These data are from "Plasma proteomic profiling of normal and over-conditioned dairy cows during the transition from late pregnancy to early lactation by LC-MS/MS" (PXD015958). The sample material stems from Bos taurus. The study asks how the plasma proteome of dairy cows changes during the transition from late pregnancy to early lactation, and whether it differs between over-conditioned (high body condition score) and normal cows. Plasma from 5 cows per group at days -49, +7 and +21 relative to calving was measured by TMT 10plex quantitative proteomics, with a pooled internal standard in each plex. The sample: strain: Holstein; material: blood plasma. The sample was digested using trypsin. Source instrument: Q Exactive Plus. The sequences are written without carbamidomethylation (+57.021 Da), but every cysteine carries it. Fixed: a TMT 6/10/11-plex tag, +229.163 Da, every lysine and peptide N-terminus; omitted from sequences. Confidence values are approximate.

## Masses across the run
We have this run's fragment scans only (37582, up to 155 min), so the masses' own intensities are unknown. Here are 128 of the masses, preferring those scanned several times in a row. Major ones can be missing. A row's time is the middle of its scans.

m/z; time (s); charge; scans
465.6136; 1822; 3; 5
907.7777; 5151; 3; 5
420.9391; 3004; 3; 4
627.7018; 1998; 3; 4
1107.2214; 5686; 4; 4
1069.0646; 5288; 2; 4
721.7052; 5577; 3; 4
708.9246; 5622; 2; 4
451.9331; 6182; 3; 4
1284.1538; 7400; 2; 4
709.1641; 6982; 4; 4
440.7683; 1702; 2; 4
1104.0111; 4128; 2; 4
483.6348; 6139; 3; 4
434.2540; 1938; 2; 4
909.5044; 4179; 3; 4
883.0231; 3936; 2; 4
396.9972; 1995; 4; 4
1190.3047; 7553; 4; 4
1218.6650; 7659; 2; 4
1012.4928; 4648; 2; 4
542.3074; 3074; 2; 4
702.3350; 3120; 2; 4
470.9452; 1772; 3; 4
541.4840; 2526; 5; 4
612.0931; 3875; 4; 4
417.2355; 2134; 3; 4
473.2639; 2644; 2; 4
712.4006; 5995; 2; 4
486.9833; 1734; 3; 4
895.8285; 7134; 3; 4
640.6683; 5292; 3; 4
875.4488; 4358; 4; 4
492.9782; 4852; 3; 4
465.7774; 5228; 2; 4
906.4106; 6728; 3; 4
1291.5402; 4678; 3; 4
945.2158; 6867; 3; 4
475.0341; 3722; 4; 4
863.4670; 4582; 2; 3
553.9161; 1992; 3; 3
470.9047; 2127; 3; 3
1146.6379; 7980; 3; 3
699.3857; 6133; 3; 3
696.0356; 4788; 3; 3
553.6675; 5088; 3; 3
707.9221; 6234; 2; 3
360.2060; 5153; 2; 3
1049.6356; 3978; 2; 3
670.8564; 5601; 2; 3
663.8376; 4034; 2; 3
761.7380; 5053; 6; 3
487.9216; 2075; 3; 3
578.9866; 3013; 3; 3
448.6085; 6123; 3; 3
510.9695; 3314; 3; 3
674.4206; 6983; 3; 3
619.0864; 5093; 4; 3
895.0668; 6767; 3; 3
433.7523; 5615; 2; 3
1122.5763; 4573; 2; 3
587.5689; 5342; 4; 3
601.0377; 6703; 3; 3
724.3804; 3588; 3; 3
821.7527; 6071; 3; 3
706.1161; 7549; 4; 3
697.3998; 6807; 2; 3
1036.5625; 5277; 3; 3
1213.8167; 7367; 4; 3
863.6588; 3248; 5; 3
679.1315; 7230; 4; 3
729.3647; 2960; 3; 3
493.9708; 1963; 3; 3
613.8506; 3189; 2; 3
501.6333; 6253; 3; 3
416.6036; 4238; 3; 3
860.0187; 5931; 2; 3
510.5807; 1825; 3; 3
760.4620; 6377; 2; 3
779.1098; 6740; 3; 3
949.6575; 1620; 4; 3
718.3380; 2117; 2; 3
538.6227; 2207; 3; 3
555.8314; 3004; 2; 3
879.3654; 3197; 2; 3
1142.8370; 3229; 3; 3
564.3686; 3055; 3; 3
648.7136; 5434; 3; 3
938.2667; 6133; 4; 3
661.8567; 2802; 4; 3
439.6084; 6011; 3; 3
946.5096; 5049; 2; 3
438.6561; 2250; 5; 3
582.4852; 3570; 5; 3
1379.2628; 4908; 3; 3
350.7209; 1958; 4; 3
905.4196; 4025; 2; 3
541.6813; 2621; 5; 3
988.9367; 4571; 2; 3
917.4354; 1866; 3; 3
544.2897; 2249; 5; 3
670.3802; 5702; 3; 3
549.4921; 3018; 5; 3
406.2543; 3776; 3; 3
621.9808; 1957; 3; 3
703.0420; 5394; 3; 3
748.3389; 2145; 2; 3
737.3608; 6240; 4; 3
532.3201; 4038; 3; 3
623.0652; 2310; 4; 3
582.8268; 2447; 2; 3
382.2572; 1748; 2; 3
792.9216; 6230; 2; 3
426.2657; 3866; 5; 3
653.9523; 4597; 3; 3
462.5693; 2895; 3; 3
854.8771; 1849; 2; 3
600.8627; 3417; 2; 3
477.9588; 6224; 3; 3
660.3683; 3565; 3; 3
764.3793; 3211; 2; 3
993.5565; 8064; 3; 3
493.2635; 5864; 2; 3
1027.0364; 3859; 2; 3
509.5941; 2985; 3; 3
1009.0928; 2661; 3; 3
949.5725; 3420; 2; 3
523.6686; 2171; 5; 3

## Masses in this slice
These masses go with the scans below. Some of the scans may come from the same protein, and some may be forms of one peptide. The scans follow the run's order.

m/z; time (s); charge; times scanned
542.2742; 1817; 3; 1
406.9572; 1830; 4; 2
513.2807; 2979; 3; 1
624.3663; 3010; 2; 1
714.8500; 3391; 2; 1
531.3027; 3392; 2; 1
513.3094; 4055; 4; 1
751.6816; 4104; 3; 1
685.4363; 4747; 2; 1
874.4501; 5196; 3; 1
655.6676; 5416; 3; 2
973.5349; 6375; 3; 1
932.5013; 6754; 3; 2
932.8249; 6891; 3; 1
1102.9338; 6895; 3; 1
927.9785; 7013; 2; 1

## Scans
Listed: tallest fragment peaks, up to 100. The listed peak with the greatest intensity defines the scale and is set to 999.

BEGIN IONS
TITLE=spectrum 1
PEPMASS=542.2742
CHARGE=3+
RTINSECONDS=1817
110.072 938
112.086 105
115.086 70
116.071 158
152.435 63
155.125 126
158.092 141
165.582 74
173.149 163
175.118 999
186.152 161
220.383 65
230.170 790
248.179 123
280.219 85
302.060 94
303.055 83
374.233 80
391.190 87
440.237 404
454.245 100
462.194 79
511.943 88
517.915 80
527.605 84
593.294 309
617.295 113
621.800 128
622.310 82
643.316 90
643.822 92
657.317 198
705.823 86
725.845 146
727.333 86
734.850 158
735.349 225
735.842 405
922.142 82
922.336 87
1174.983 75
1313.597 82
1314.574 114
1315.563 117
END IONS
Call: KCCYDGAHR
Est. probability: 99%
Runners-up: n/a
Ion assignments: 110.072 imm(H); 112.086 imm(R-NH3); 158.092 y_1-NH3; 175.118 y_1; 230.170 tag ion; 374.233 b_2++; 440.237 y_4; 454.245 b_3++; 593.294 b_5++; 621.800 b_6++; 657.317 b_7++; 725.845 b_8++

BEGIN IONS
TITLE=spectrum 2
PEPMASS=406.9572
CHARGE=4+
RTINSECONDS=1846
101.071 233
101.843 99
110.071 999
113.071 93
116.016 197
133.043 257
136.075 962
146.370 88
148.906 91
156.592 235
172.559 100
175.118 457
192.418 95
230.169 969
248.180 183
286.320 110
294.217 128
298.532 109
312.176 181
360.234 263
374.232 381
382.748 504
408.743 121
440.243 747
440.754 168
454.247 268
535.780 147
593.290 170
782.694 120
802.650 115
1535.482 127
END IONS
Same neutral mass as scan 1, at another charge and at about the same time. Shared peaks include scan 1's b_2++, b_3++, b_5++ and y_1.
Call: KCCYDGAHR
Est. probability: 99%
Runners-up: n/a
Ion assignments: 110.071 imm(H); 133.043 imm(C(cam)); 136.075 imm(Y); 156.592 y_2++; 175.118 y_1; 230.169 tag ion; 294.217 b_1++; 312.176 y_2; 374.232 b_2++; 454.247 b_3++; 535.780 b_4++; 593.290 b_5++

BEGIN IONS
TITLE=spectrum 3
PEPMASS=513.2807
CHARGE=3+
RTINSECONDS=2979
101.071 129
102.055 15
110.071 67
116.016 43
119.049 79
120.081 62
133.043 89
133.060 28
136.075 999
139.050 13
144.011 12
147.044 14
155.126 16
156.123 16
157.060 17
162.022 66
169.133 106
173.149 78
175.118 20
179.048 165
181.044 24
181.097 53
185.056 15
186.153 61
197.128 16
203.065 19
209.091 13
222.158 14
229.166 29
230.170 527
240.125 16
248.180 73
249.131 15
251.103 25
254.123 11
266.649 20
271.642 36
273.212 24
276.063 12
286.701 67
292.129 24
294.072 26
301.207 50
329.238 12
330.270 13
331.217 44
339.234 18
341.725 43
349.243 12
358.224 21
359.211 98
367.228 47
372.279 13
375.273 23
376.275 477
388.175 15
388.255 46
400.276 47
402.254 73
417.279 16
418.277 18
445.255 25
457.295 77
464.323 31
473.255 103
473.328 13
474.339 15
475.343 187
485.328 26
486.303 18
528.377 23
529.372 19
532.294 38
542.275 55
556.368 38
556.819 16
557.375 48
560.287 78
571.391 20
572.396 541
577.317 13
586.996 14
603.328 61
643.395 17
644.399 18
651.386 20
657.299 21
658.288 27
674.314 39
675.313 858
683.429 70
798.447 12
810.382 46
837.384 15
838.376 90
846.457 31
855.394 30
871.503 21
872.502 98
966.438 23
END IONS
Call: ENSDYQPVK
Est. probability: 99%
Runners-up: n/a
Ion assignments: 101.071 imm(Q); 102.055 imm(E); 136.075 imm(Y); 169.133 internal-PV-CO; 185.056 internal-SD-H2O; 197.128 internal-PV; 203.065 internal-SD; 230.170 tag ion; 286.701 y_3++; 292.129 internal-YQ; 331.217 a_1; 359.211 b_1; 376.275 y_1; 445.255 a_2; 473.255 b_2; 475.343 y_2; 532.294 a_3; 542.275 b_3-H2O; 560.287 b_3; 572.396 y_3; 657.299 b_4-H2O; 658.288 b_4-NH3; 675.313 b_4; 683.429 y_4-NH3; 810.382 a_5; 838.376 b_5; 966.438 b_6

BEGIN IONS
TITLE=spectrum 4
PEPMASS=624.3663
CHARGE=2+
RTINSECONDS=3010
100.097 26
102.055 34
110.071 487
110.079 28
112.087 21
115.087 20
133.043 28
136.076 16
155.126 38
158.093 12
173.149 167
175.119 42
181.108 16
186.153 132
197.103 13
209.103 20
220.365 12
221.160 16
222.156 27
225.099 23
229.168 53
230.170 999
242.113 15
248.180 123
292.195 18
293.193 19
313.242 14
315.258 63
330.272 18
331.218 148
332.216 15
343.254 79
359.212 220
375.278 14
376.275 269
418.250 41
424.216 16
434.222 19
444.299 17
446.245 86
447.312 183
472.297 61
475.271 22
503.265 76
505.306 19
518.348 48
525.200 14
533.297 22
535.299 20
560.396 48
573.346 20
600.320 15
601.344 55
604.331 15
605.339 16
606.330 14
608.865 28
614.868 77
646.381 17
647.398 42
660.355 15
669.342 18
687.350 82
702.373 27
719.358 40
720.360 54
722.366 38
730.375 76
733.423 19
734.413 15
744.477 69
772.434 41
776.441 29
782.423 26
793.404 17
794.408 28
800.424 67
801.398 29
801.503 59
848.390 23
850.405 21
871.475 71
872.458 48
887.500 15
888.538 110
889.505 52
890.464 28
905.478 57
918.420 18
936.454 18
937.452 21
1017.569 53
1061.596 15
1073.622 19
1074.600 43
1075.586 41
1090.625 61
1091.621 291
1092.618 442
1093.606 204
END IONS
Call: IEEEAAK
Est. probability: 75%
Runners-up: n/a
Ion assignments: 102.055 imm(E); 230.170 tag ion; 315.258 a_1; 343.254 b_1; 376.275 y_1; 444.299 a_2; 447.312 y_2; 472.297 b_2; 518.348 y_3; 573.346 a_3; 601.344 b_3; 647.398 y_4; 730.375 b_4; 776.441 y_5; 872.458 b_6; 905.478 y_6

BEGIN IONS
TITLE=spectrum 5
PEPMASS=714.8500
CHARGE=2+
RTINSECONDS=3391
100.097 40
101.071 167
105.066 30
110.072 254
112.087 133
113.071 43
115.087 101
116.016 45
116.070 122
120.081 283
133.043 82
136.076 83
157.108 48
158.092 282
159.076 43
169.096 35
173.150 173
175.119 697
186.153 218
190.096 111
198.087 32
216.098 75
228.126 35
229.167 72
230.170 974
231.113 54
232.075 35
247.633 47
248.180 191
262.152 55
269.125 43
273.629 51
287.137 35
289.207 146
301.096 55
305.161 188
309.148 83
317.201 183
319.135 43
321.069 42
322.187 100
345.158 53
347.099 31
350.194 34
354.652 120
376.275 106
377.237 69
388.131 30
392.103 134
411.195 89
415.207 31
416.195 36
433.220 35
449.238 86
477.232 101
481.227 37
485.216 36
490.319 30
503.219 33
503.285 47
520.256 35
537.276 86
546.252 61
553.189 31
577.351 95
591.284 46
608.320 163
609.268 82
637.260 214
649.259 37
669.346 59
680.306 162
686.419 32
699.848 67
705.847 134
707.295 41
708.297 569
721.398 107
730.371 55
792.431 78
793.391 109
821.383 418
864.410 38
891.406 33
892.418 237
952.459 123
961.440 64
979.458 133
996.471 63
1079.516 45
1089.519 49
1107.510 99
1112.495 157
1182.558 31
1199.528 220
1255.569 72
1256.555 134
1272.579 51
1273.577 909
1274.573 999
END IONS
Call: SCCAIASQFR
Est. probability: 99%
Runners-up: n/a
Ion assignments: 101.071 imm(Q); 112.087 imm(R-NH3); 120.081 imm(F); 133.043 imm(C(cam)); 157.108 y_1-H2O; 158.092 y_1-NH3; 175.119 y_1; 230.170 tag ion; 269.125 internal-ASQ-H2O; 287.137 internal-ASQ; 289.207 a_1; 305.161 y_2-NH3; 317.201 b_1; 322.187 y_2; 345.158 internal-CAI; 392.103 internal-CCA; 416.195 internal-CAIA; 433.220 y_3-NH3; 449.238 a_2; 477.232 b_2; 520.256 y_4-NH3; 537.276 y_4; 591.284 y_5-NH3; 608.320 y_5; 609.268 a_3; 637.260 b_3; 680.306 a_4; 705.847 p-H2O++; 708.297 b_4; 721.398 y_6; 792.431 y_7; 793.391 a_5; 821.383 b_5; 892.418 b_6; 952.459 y_8; 961.440 b_7-H2O; 979.458 b_7; 1079.516 a_8; 1107.510 b_8; 1112.495 y_9

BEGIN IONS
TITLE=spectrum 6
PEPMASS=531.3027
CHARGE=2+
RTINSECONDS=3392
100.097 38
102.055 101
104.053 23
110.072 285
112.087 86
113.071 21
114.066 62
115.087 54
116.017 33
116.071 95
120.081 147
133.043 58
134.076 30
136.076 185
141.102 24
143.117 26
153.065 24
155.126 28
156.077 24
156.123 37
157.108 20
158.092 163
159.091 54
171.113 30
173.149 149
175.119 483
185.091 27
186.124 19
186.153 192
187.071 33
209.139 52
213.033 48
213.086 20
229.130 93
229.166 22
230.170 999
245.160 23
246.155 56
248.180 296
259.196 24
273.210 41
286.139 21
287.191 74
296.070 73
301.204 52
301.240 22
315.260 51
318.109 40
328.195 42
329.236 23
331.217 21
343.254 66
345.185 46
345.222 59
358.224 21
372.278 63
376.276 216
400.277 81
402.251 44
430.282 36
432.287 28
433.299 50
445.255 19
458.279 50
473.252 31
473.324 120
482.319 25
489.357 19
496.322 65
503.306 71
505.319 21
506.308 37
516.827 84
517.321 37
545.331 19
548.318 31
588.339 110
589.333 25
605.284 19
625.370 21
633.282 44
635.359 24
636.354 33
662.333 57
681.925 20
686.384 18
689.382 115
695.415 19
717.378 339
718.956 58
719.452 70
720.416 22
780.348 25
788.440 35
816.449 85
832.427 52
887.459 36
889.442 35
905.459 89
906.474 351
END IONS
Call: GLMGEVAR
Est. probability: 98%
Runners-up: n/a
Ion assignments: 102.055 imm(E); 104.053 imm(M); 112.087 imm(R-NH3); 157.108 y_1-H2O; 158.092 y_1-NH3; 175.119 y_1; 229.130 y_2-NH3; 230.170 tag ion; 246.155 y_2; 259.196 a_1; 286.139 internal-GEV; 287.191 b_1; 318.109 internal-MGE; 328.195 y_3-NH3; 345.222 y_3; 372.278 a_2; 400.277 b_2; 588.339 b_4; 662.333 y_6; 689.382 a_5; 717.378 b_5; 816.449 b_6

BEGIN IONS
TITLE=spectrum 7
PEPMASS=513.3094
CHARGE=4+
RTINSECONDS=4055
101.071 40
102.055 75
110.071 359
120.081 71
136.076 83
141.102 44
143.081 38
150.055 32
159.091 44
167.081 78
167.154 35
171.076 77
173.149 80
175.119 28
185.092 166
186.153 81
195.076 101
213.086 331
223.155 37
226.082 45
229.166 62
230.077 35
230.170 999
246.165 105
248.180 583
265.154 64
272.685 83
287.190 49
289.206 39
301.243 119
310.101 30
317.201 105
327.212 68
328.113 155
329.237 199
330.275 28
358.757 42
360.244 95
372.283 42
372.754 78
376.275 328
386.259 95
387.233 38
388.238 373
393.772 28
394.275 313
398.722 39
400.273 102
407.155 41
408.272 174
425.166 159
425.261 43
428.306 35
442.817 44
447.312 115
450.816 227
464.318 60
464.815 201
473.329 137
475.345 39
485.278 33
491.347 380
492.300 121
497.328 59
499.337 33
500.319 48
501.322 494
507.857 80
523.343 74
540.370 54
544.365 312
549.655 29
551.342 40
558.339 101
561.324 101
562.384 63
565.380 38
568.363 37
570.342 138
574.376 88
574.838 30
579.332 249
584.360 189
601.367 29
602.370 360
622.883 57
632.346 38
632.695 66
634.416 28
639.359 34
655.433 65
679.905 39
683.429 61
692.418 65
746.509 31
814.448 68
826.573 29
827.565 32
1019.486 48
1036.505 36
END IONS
Call: VYSLNDDLKPAK
Est. probability: 99%
Runners-up: n/a
Ion assignments: 136.076 imm(Y); 230.170 tag ion; 272.685 y_3++; 301.243 a_1; 329.237 b_1; 376.275 y_1; 447.312 y_2; 492.300 b_2; 507.857 y_5++; 544.365 y_3; 551.342 a_3; 561.324 b_3-H2O; 579.332 b_3; 622.883 y_7++; 679.905 y_8++; 692.418 b_4; 1019.486 b_7-NH3; 1036.505 b_7

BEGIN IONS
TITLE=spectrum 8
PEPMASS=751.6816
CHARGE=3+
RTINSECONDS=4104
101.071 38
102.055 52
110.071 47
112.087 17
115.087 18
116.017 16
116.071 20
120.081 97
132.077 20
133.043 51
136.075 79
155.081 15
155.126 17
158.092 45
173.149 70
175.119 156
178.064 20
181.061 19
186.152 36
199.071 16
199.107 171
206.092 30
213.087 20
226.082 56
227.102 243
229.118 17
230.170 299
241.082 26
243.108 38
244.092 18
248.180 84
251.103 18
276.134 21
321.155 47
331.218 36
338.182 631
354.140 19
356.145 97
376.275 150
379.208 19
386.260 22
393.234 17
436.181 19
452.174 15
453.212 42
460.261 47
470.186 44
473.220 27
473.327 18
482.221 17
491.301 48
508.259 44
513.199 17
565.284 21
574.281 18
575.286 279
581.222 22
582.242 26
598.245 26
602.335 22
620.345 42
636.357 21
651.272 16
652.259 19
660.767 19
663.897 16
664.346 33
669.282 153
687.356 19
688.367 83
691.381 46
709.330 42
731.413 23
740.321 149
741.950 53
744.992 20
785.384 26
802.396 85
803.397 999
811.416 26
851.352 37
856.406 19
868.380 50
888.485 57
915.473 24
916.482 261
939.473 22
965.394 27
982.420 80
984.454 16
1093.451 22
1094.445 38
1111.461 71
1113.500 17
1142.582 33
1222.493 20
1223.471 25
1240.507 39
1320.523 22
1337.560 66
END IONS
Call: TEDLDLPEENQASEDYR
Est. probability: 99%
Runners-up: n/a
Ion assignments: 101.071 imm(Q); 102.055 imm(E); 112.087 imm(R-NH3); 136.075 imm(Y); 158.092 y_1-NH3; 175.119 y_1; 199.107 internal-PE-CO; 226.082 internal-EN-H2O; 227.102 internal-PE; 229.118 internal-DL; 230.170 tag ion; 243.108 internal-NQ; 244.092 internal-EN; 321.155 y_2-NH3; 331.218 b_1; 338.182 y_2; 356.145 internal-PEE; 436.181 y_3-NH3; 453.212 y_3; 460.261 b_2; 470.186 internal-PEEN; 575.286 b_3; 598.245 internal-PEENQ; 651.272 y_5-H2O; 652.259 y_5-NH3; 660.767 y_11-NH3++; 669.282 y_5; 688.367 b_4; 740.321 y_6; 785.384 b_5-H2O; 803.397 b_5; 851.352 y_7-NH3; 868.380 y_7; 888.485 a_6; 916.482 b_6; 965.394 y_8-NH3; 982.420 y_8; 1093.451 y_9-H2O; 1094.445 y_9-NH3; 1111.461 y_9; 1142.582 b_8; 1222.493 y_10-H2O; 1223.471 y_10-NH3; 1240.507 y_10; 1320.523 y_11-NH3; 1337.560 y_11

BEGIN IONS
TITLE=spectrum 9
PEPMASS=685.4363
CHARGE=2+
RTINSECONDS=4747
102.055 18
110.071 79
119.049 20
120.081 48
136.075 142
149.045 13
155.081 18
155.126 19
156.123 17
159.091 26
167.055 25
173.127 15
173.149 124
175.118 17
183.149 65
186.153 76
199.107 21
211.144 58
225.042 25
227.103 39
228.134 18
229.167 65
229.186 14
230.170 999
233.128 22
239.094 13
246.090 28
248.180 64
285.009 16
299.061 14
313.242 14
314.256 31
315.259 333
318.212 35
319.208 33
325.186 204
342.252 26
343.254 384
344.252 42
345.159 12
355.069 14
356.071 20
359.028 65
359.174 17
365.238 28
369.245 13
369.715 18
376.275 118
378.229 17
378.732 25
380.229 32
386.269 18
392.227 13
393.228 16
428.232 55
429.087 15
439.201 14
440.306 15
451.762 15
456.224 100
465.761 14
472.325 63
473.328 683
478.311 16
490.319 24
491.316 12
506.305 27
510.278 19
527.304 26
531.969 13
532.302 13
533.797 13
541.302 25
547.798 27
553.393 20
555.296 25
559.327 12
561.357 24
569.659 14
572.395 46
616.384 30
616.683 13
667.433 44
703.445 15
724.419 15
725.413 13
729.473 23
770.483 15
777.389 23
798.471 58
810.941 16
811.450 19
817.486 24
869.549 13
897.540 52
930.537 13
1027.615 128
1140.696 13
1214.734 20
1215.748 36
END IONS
Call: IPLNMVPK
Est. probability: 99%
Runners-up: n/a
Ion assignments: 230.170 tag ion; 315.259 a_1; 325.186 internal-PLN; 343.254 b_1; 345.159 internal-NMV; 359.174 internal-LNM; 376.275 y_1; 440.306 b_2; 456.224 internal-PLNM; 473.328 y_2; 553.393 b_3; 555.296 internal-PLNMV; 572.395 y_3; 667.433 b_4; 770.483 a_5; 798.471 b_5; 817.486 y_5; 869.549 a_6; 897.540 b_6; 1027.615 y_7

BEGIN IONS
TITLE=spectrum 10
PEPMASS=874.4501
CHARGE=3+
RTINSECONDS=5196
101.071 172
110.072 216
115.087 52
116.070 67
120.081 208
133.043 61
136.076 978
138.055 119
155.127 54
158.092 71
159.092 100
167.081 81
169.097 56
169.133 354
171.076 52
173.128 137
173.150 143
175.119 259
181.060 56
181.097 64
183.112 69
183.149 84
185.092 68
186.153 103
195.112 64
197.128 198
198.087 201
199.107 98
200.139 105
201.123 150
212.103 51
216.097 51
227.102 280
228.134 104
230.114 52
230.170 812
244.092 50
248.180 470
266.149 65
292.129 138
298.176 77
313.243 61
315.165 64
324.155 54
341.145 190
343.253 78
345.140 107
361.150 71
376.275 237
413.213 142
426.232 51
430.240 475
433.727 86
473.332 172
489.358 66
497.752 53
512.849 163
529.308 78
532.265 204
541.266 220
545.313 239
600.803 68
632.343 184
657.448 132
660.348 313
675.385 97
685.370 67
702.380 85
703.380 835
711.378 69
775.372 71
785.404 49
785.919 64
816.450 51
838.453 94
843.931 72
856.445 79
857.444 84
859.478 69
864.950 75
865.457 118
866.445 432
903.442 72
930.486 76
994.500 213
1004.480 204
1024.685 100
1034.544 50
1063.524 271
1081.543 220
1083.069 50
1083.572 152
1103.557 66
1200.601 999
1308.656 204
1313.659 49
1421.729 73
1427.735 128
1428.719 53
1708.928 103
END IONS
Call: LSDSAYQSINIPVTQDMVPSAR
Est. probability: 99%
Runners-up: n/a
Ion assignments: 101.071 imm(Q); 136.076 imm(Y); 158.092 y_1-NH3; 167.081 internal-PS-H2O; 169.133 internal-PV-CO; 173.128 internal-SI-CO; 175.119 y_1; 183.112 internal-SI-H2O; 185.092 internal-PS; 197.128 internal-PV; 198.087 internal-QS-H2O; 200.139 internal-IN-CO; 201.123 internal-SI; 212.103 internal-TQ-H2O; 216.097 internal-QS; 228.134 internal-IN; 230.114 internal-TQ; 230.170 tag ion; 244.092 internal-QD; 292.129 internal-YQ; 298.176 internal-PVT; 315.165 internal-SIN; 343.253 b_1; 345.140 internal-TQD; 413.213 y_4-NH3; 426.232 internal-PVTQ; 430.240 y_4; 529.308 y_5; 545.313 b_3; 600.803 y_11++; 632.343 b_4; 660.348 y_6; 675.385 a_5; 685.370 b_5-H2O; 703.380 b_5; 775.372 y_7; 838.453 a_6; 866.445 b_6; 903.442 y_8; 994.500 b_7; 1004.480 y_9; 1063.524 b_8-H2O; 1081.543 b_8; 1103.557 y_10; 1200.601 y_11; 1308.656 b_10; 1421.729 b_11; 1427.735 y_13

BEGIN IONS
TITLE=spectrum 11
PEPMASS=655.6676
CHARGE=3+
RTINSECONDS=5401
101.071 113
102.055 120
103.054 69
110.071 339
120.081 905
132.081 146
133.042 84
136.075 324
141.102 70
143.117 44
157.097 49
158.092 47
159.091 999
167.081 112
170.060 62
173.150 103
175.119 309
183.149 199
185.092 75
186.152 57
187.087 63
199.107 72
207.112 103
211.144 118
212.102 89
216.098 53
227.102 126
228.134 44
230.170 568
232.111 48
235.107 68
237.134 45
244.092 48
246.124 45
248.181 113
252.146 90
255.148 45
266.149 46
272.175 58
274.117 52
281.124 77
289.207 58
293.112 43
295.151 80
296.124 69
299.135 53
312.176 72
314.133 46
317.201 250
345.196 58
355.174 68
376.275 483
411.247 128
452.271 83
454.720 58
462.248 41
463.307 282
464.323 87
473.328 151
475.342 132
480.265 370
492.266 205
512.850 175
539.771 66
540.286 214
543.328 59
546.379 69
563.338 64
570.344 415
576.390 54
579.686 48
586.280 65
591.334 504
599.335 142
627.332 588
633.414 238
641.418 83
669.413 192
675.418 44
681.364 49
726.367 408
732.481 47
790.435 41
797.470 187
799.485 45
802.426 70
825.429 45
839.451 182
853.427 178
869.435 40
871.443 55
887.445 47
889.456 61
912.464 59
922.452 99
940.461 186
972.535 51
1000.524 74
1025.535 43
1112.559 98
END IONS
Call: SYFPESWLWEVHR
Est. probability: 99%
Runners-up: n/a
Ion assignments: 102.055 imm(E); 110.071 imm(H); 120.081 imm(F); 136.075 imm(Y); 158.092 y_1-NH3; 159.091 imm(W); 175.119 y_1; 199.107 internal-PE-CO; 227.102 internal-PE; 230.170 tag ion; 237.134 internal-VH; 246.124 internal-SW-CO; 274.117 internal-SW; 289.207 a_1; 295.151 y_2-NH3; 296.124 internal-PES-H2O; 312.176 y_2; 314.133 internal-PES; 317.201 b_1; 355.174 y_5-NH3++; 411.247 y_3; 452.271 a_2; 462.248 b_2-H2O; 480.265 b_2; 540.286 y_4; 599.335 a_3; 627.332 b_3; 726.367 y_5; 825.429 a_5; 839.451 y_6; 853.427 b_5; 912.464 a_6; 922.452 b_6-H2O; 940.461 b_6; 1025.535 y_7; 1112.559 y_8

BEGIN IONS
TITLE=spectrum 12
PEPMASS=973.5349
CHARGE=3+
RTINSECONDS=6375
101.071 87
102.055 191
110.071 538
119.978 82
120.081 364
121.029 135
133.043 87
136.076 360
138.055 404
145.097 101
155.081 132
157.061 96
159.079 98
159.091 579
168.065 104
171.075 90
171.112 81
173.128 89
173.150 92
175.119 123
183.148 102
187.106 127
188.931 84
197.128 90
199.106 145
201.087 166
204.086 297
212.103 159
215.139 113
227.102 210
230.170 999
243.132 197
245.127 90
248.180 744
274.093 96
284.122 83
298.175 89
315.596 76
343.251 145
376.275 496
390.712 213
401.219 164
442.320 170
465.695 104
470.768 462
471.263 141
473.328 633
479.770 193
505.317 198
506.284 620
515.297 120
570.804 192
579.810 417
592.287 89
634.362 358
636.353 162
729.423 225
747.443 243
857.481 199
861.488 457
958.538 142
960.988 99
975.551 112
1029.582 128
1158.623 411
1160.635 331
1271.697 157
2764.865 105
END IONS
Call: IVTGEQTAELVSDSVWLNIEEK
Est. probability: 99%
Runners-up: n/a
Ion assignments: 101.071 imm(Q); 102.055 imm(E); 159.091 imm(W); 230.170 tag ion; 343.251 b_1; 376.275 y_1; 442.320 b_2; 505.317 y_2; 634.362 y_3; 729.423 b_5; 747.443 y_4; 857.481 b_6; 861.488 y_5; 958.538 b_7; 1029.582 b_8; 1158.623 b_9; 1160.635 y_7; 1271.697 b_10

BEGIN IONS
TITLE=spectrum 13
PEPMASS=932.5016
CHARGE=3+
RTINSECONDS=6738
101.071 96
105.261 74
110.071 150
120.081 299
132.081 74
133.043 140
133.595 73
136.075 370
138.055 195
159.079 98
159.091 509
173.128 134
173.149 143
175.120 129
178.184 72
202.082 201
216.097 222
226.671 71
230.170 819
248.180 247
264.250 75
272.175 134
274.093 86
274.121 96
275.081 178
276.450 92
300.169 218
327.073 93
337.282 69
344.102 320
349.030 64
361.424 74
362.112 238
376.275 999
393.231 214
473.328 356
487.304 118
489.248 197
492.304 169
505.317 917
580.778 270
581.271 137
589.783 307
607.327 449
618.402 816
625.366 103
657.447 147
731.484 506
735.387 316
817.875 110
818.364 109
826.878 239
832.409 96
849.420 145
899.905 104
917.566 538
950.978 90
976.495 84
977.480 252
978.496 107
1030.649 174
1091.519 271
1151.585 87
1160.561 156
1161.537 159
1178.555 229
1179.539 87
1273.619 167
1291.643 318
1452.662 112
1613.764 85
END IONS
Call: YVDQNQNSICNSLLWLIEK
Est. probability: 50%
Runners-up: YVDQNQNSICNSLLWLLEK, 50%
Ion assignments, taking the likeliest candidate: 101.071 imm(Q); 133.043 imm(C(cam)); 136.075 imm(Y); 159.091 imm(W); 202.082 internal-NS; 230.170 tag ion; 272.175 internal-LW-CO; 274.121 internal-IC; 275.081 internal-CN; 300.169 internal-LW; 344.102 internal-CNS-H2O; 362.112 internal-CNS; 376.275 y_1; 393.231 b_1; 487.304 y_2-H2O; 492.304 b_2; 505.317 y_2; 607.327 b_3; 618.402 y_3; 731.484 y_4; 735.387 b_4; 832.409 b_5-NH3; 849.420 b_5; 917.566 y_5; 977.480 b_6; 1030.649 y_6; 1091.519 b_7; 1160.561 b_8-H2O; 1161.537 b_8-NH3; 1178.555 b_8; 1291.643 b_9

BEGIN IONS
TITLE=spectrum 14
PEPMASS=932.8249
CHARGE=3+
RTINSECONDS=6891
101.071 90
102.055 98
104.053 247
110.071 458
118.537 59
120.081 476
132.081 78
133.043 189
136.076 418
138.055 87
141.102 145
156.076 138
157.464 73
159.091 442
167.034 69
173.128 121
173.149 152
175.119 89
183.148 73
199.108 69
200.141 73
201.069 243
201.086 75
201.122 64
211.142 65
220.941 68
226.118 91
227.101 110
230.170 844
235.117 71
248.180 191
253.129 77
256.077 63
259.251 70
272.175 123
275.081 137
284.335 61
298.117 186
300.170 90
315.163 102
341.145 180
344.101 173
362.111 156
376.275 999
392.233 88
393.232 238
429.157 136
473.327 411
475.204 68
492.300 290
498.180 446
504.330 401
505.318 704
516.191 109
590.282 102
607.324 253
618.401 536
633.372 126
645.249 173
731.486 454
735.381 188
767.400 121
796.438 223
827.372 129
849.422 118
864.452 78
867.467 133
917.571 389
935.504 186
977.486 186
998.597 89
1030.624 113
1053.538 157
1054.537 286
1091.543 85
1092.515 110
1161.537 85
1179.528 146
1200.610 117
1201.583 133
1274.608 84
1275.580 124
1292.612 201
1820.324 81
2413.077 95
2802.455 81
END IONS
Call: YVDQNQN[+0.9840]SICNSLLWLIEK
Est. probability: 50%
Runners-up: YVDQNQN[+0.9840]SICNSLLWLLEK, 50%
Ion assignments, taking the likeliest candidate: 101.071 imm(Q); 102.055 imm(E); 133.043 imm(C(cam)); 136.076 imm(Y); 159.091 imm(W); 230.170 tag ion; 315.163 internal-NSL; 344.101 internal-CNS-H2O; 362.111 internal-CNS; 376.275 y_1; 393.232 b_1; 492.300 b_2; 505.318 y_2; 607.324 b_3; 618.401 y_3; 731.486 y_4; 735.381 b_4; 849.422 b_5; 917.571 y_5; 977.486 b_6; 1092.515 b_7; 1161.537 b_8-H2O; 1179.528 b_8; 1274.608 b_9-H2O; 1275.580 b_9-NH3; 1292.612 b_9

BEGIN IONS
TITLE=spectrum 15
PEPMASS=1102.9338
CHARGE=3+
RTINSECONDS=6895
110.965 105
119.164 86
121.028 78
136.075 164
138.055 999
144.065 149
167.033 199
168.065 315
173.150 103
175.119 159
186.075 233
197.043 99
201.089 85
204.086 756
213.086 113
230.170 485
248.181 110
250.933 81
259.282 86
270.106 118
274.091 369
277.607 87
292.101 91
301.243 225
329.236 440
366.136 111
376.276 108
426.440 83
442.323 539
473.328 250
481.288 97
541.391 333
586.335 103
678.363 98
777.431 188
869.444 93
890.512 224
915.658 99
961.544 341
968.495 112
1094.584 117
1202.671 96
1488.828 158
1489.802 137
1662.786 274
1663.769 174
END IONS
Call: EYGVVLAPDGSTVAVEPLLAGLWAGLQGHR at M+2
Est. probability: 60%
Runners-up: n/a
Ion assignments: 136.075 imm(Y); 175.119 y_1; 230.170 tag ion; 678.363 b_4; 777.431 b_5; 890.512 b_6; 961.544 b_7; 1094.584 y_10; 1488.828 y_14

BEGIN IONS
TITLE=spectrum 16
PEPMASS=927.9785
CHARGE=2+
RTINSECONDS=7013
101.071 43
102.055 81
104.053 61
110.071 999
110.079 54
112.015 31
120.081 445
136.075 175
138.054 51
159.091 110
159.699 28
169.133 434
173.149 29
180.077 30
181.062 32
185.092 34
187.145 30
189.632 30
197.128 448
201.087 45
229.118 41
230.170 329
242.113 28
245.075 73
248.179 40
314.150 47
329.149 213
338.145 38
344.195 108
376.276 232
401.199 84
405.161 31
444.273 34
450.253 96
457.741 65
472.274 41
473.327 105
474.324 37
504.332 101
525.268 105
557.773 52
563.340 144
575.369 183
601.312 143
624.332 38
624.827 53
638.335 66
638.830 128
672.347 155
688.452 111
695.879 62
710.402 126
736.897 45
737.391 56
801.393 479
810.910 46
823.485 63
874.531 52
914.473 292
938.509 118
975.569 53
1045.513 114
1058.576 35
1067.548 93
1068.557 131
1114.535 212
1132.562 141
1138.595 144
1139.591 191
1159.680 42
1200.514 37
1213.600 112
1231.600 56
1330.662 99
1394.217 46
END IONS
Call: GNAEAELMSVVPVFY
Est. probability: 99%
Runners-up: n/a
Ion assignments: 102.055 imm(E); 104.053 imm(M); 120.081 imm(F); 136.075 imm(Y); 230.170 tag ion; 329.149 y_2; 344.195 internal-PVF; 444.273 a_3; 472.274 b_3; 525.268 y_4; 601.312 b_4; 624.332 y_5; 672.347 b_5; 801.393 b_6; 914.473 b_7; 1045.513 b_8; 1114.535 b_9-H2O; 1132.562 b_9; 1213.600 b_10-H2O; 1231.600 b_10; 1330.662 b_11

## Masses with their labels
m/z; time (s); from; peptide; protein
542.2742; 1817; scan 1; KCCYDGAHR; Complement C5 (F1MY85)
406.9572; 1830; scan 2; KCCYDGAHR; Complement C5 (F1MY85)
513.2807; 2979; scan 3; ENSDYQPVK; Complement C5 (F1MY85)
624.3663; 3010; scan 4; IEEEAAK (uncertain); Complement C5 (F1MY85), if the peptide is right
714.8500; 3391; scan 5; SCCAIASQFR; Complement C5 (F1MY85)
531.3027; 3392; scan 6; GLMGEVAR; PGLYRP2
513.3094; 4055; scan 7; VYSLNDDLKPAK; Complement C5 (F1MY85)
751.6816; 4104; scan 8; TEDLDLPEENQASEDYR; Complement C5 (F1MY85)
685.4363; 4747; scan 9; IPLNMVPK; Complement C5 (F1MY85)
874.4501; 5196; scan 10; LSDSAYQSINIPVTQDMVPSAR; Complement C5 (F1MY85)
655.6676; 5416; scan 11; SYFPESWLWEVHR; Complement C5 (F1MY85)
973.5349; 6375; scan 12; IVTGEQTAELVSDSVWLNIEEK; Complement C5 (F1MY85)
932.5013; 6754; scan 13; YVDQNQNSICNSLLWLIEK (I or L uncertain); Complement C5 (F1MY85)
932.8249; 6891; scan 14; YVDQNQN[+0.9840]SICNSLLWLIEK (I or L uncertain); Complement C5 (F1MY85)
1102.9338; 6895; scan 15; EYGVVLAPDGSTVAVEPLLAGLWAGLQGHR at M+2 (uncertain); PGLYRP2, if the peptide is right
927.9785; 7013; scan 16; GNAEAELMSVVPVFY; Complement C5 (F1MY85)

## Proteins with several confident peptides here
- Scans 1, 2, 3, 5, 7, 8, 9, 10, 11, 12, 13, 14 and 16: 11 peptides of Complement C5 (C5, F1MY85). These scans cover residues 145-156, 437-453, 518-539, 545-566, 697-705, 730-739, 767-779, 963-970, 1006-1020, 1092-1110 and 1120-1128 of its 1677 residues. Scan 4 may belong here too.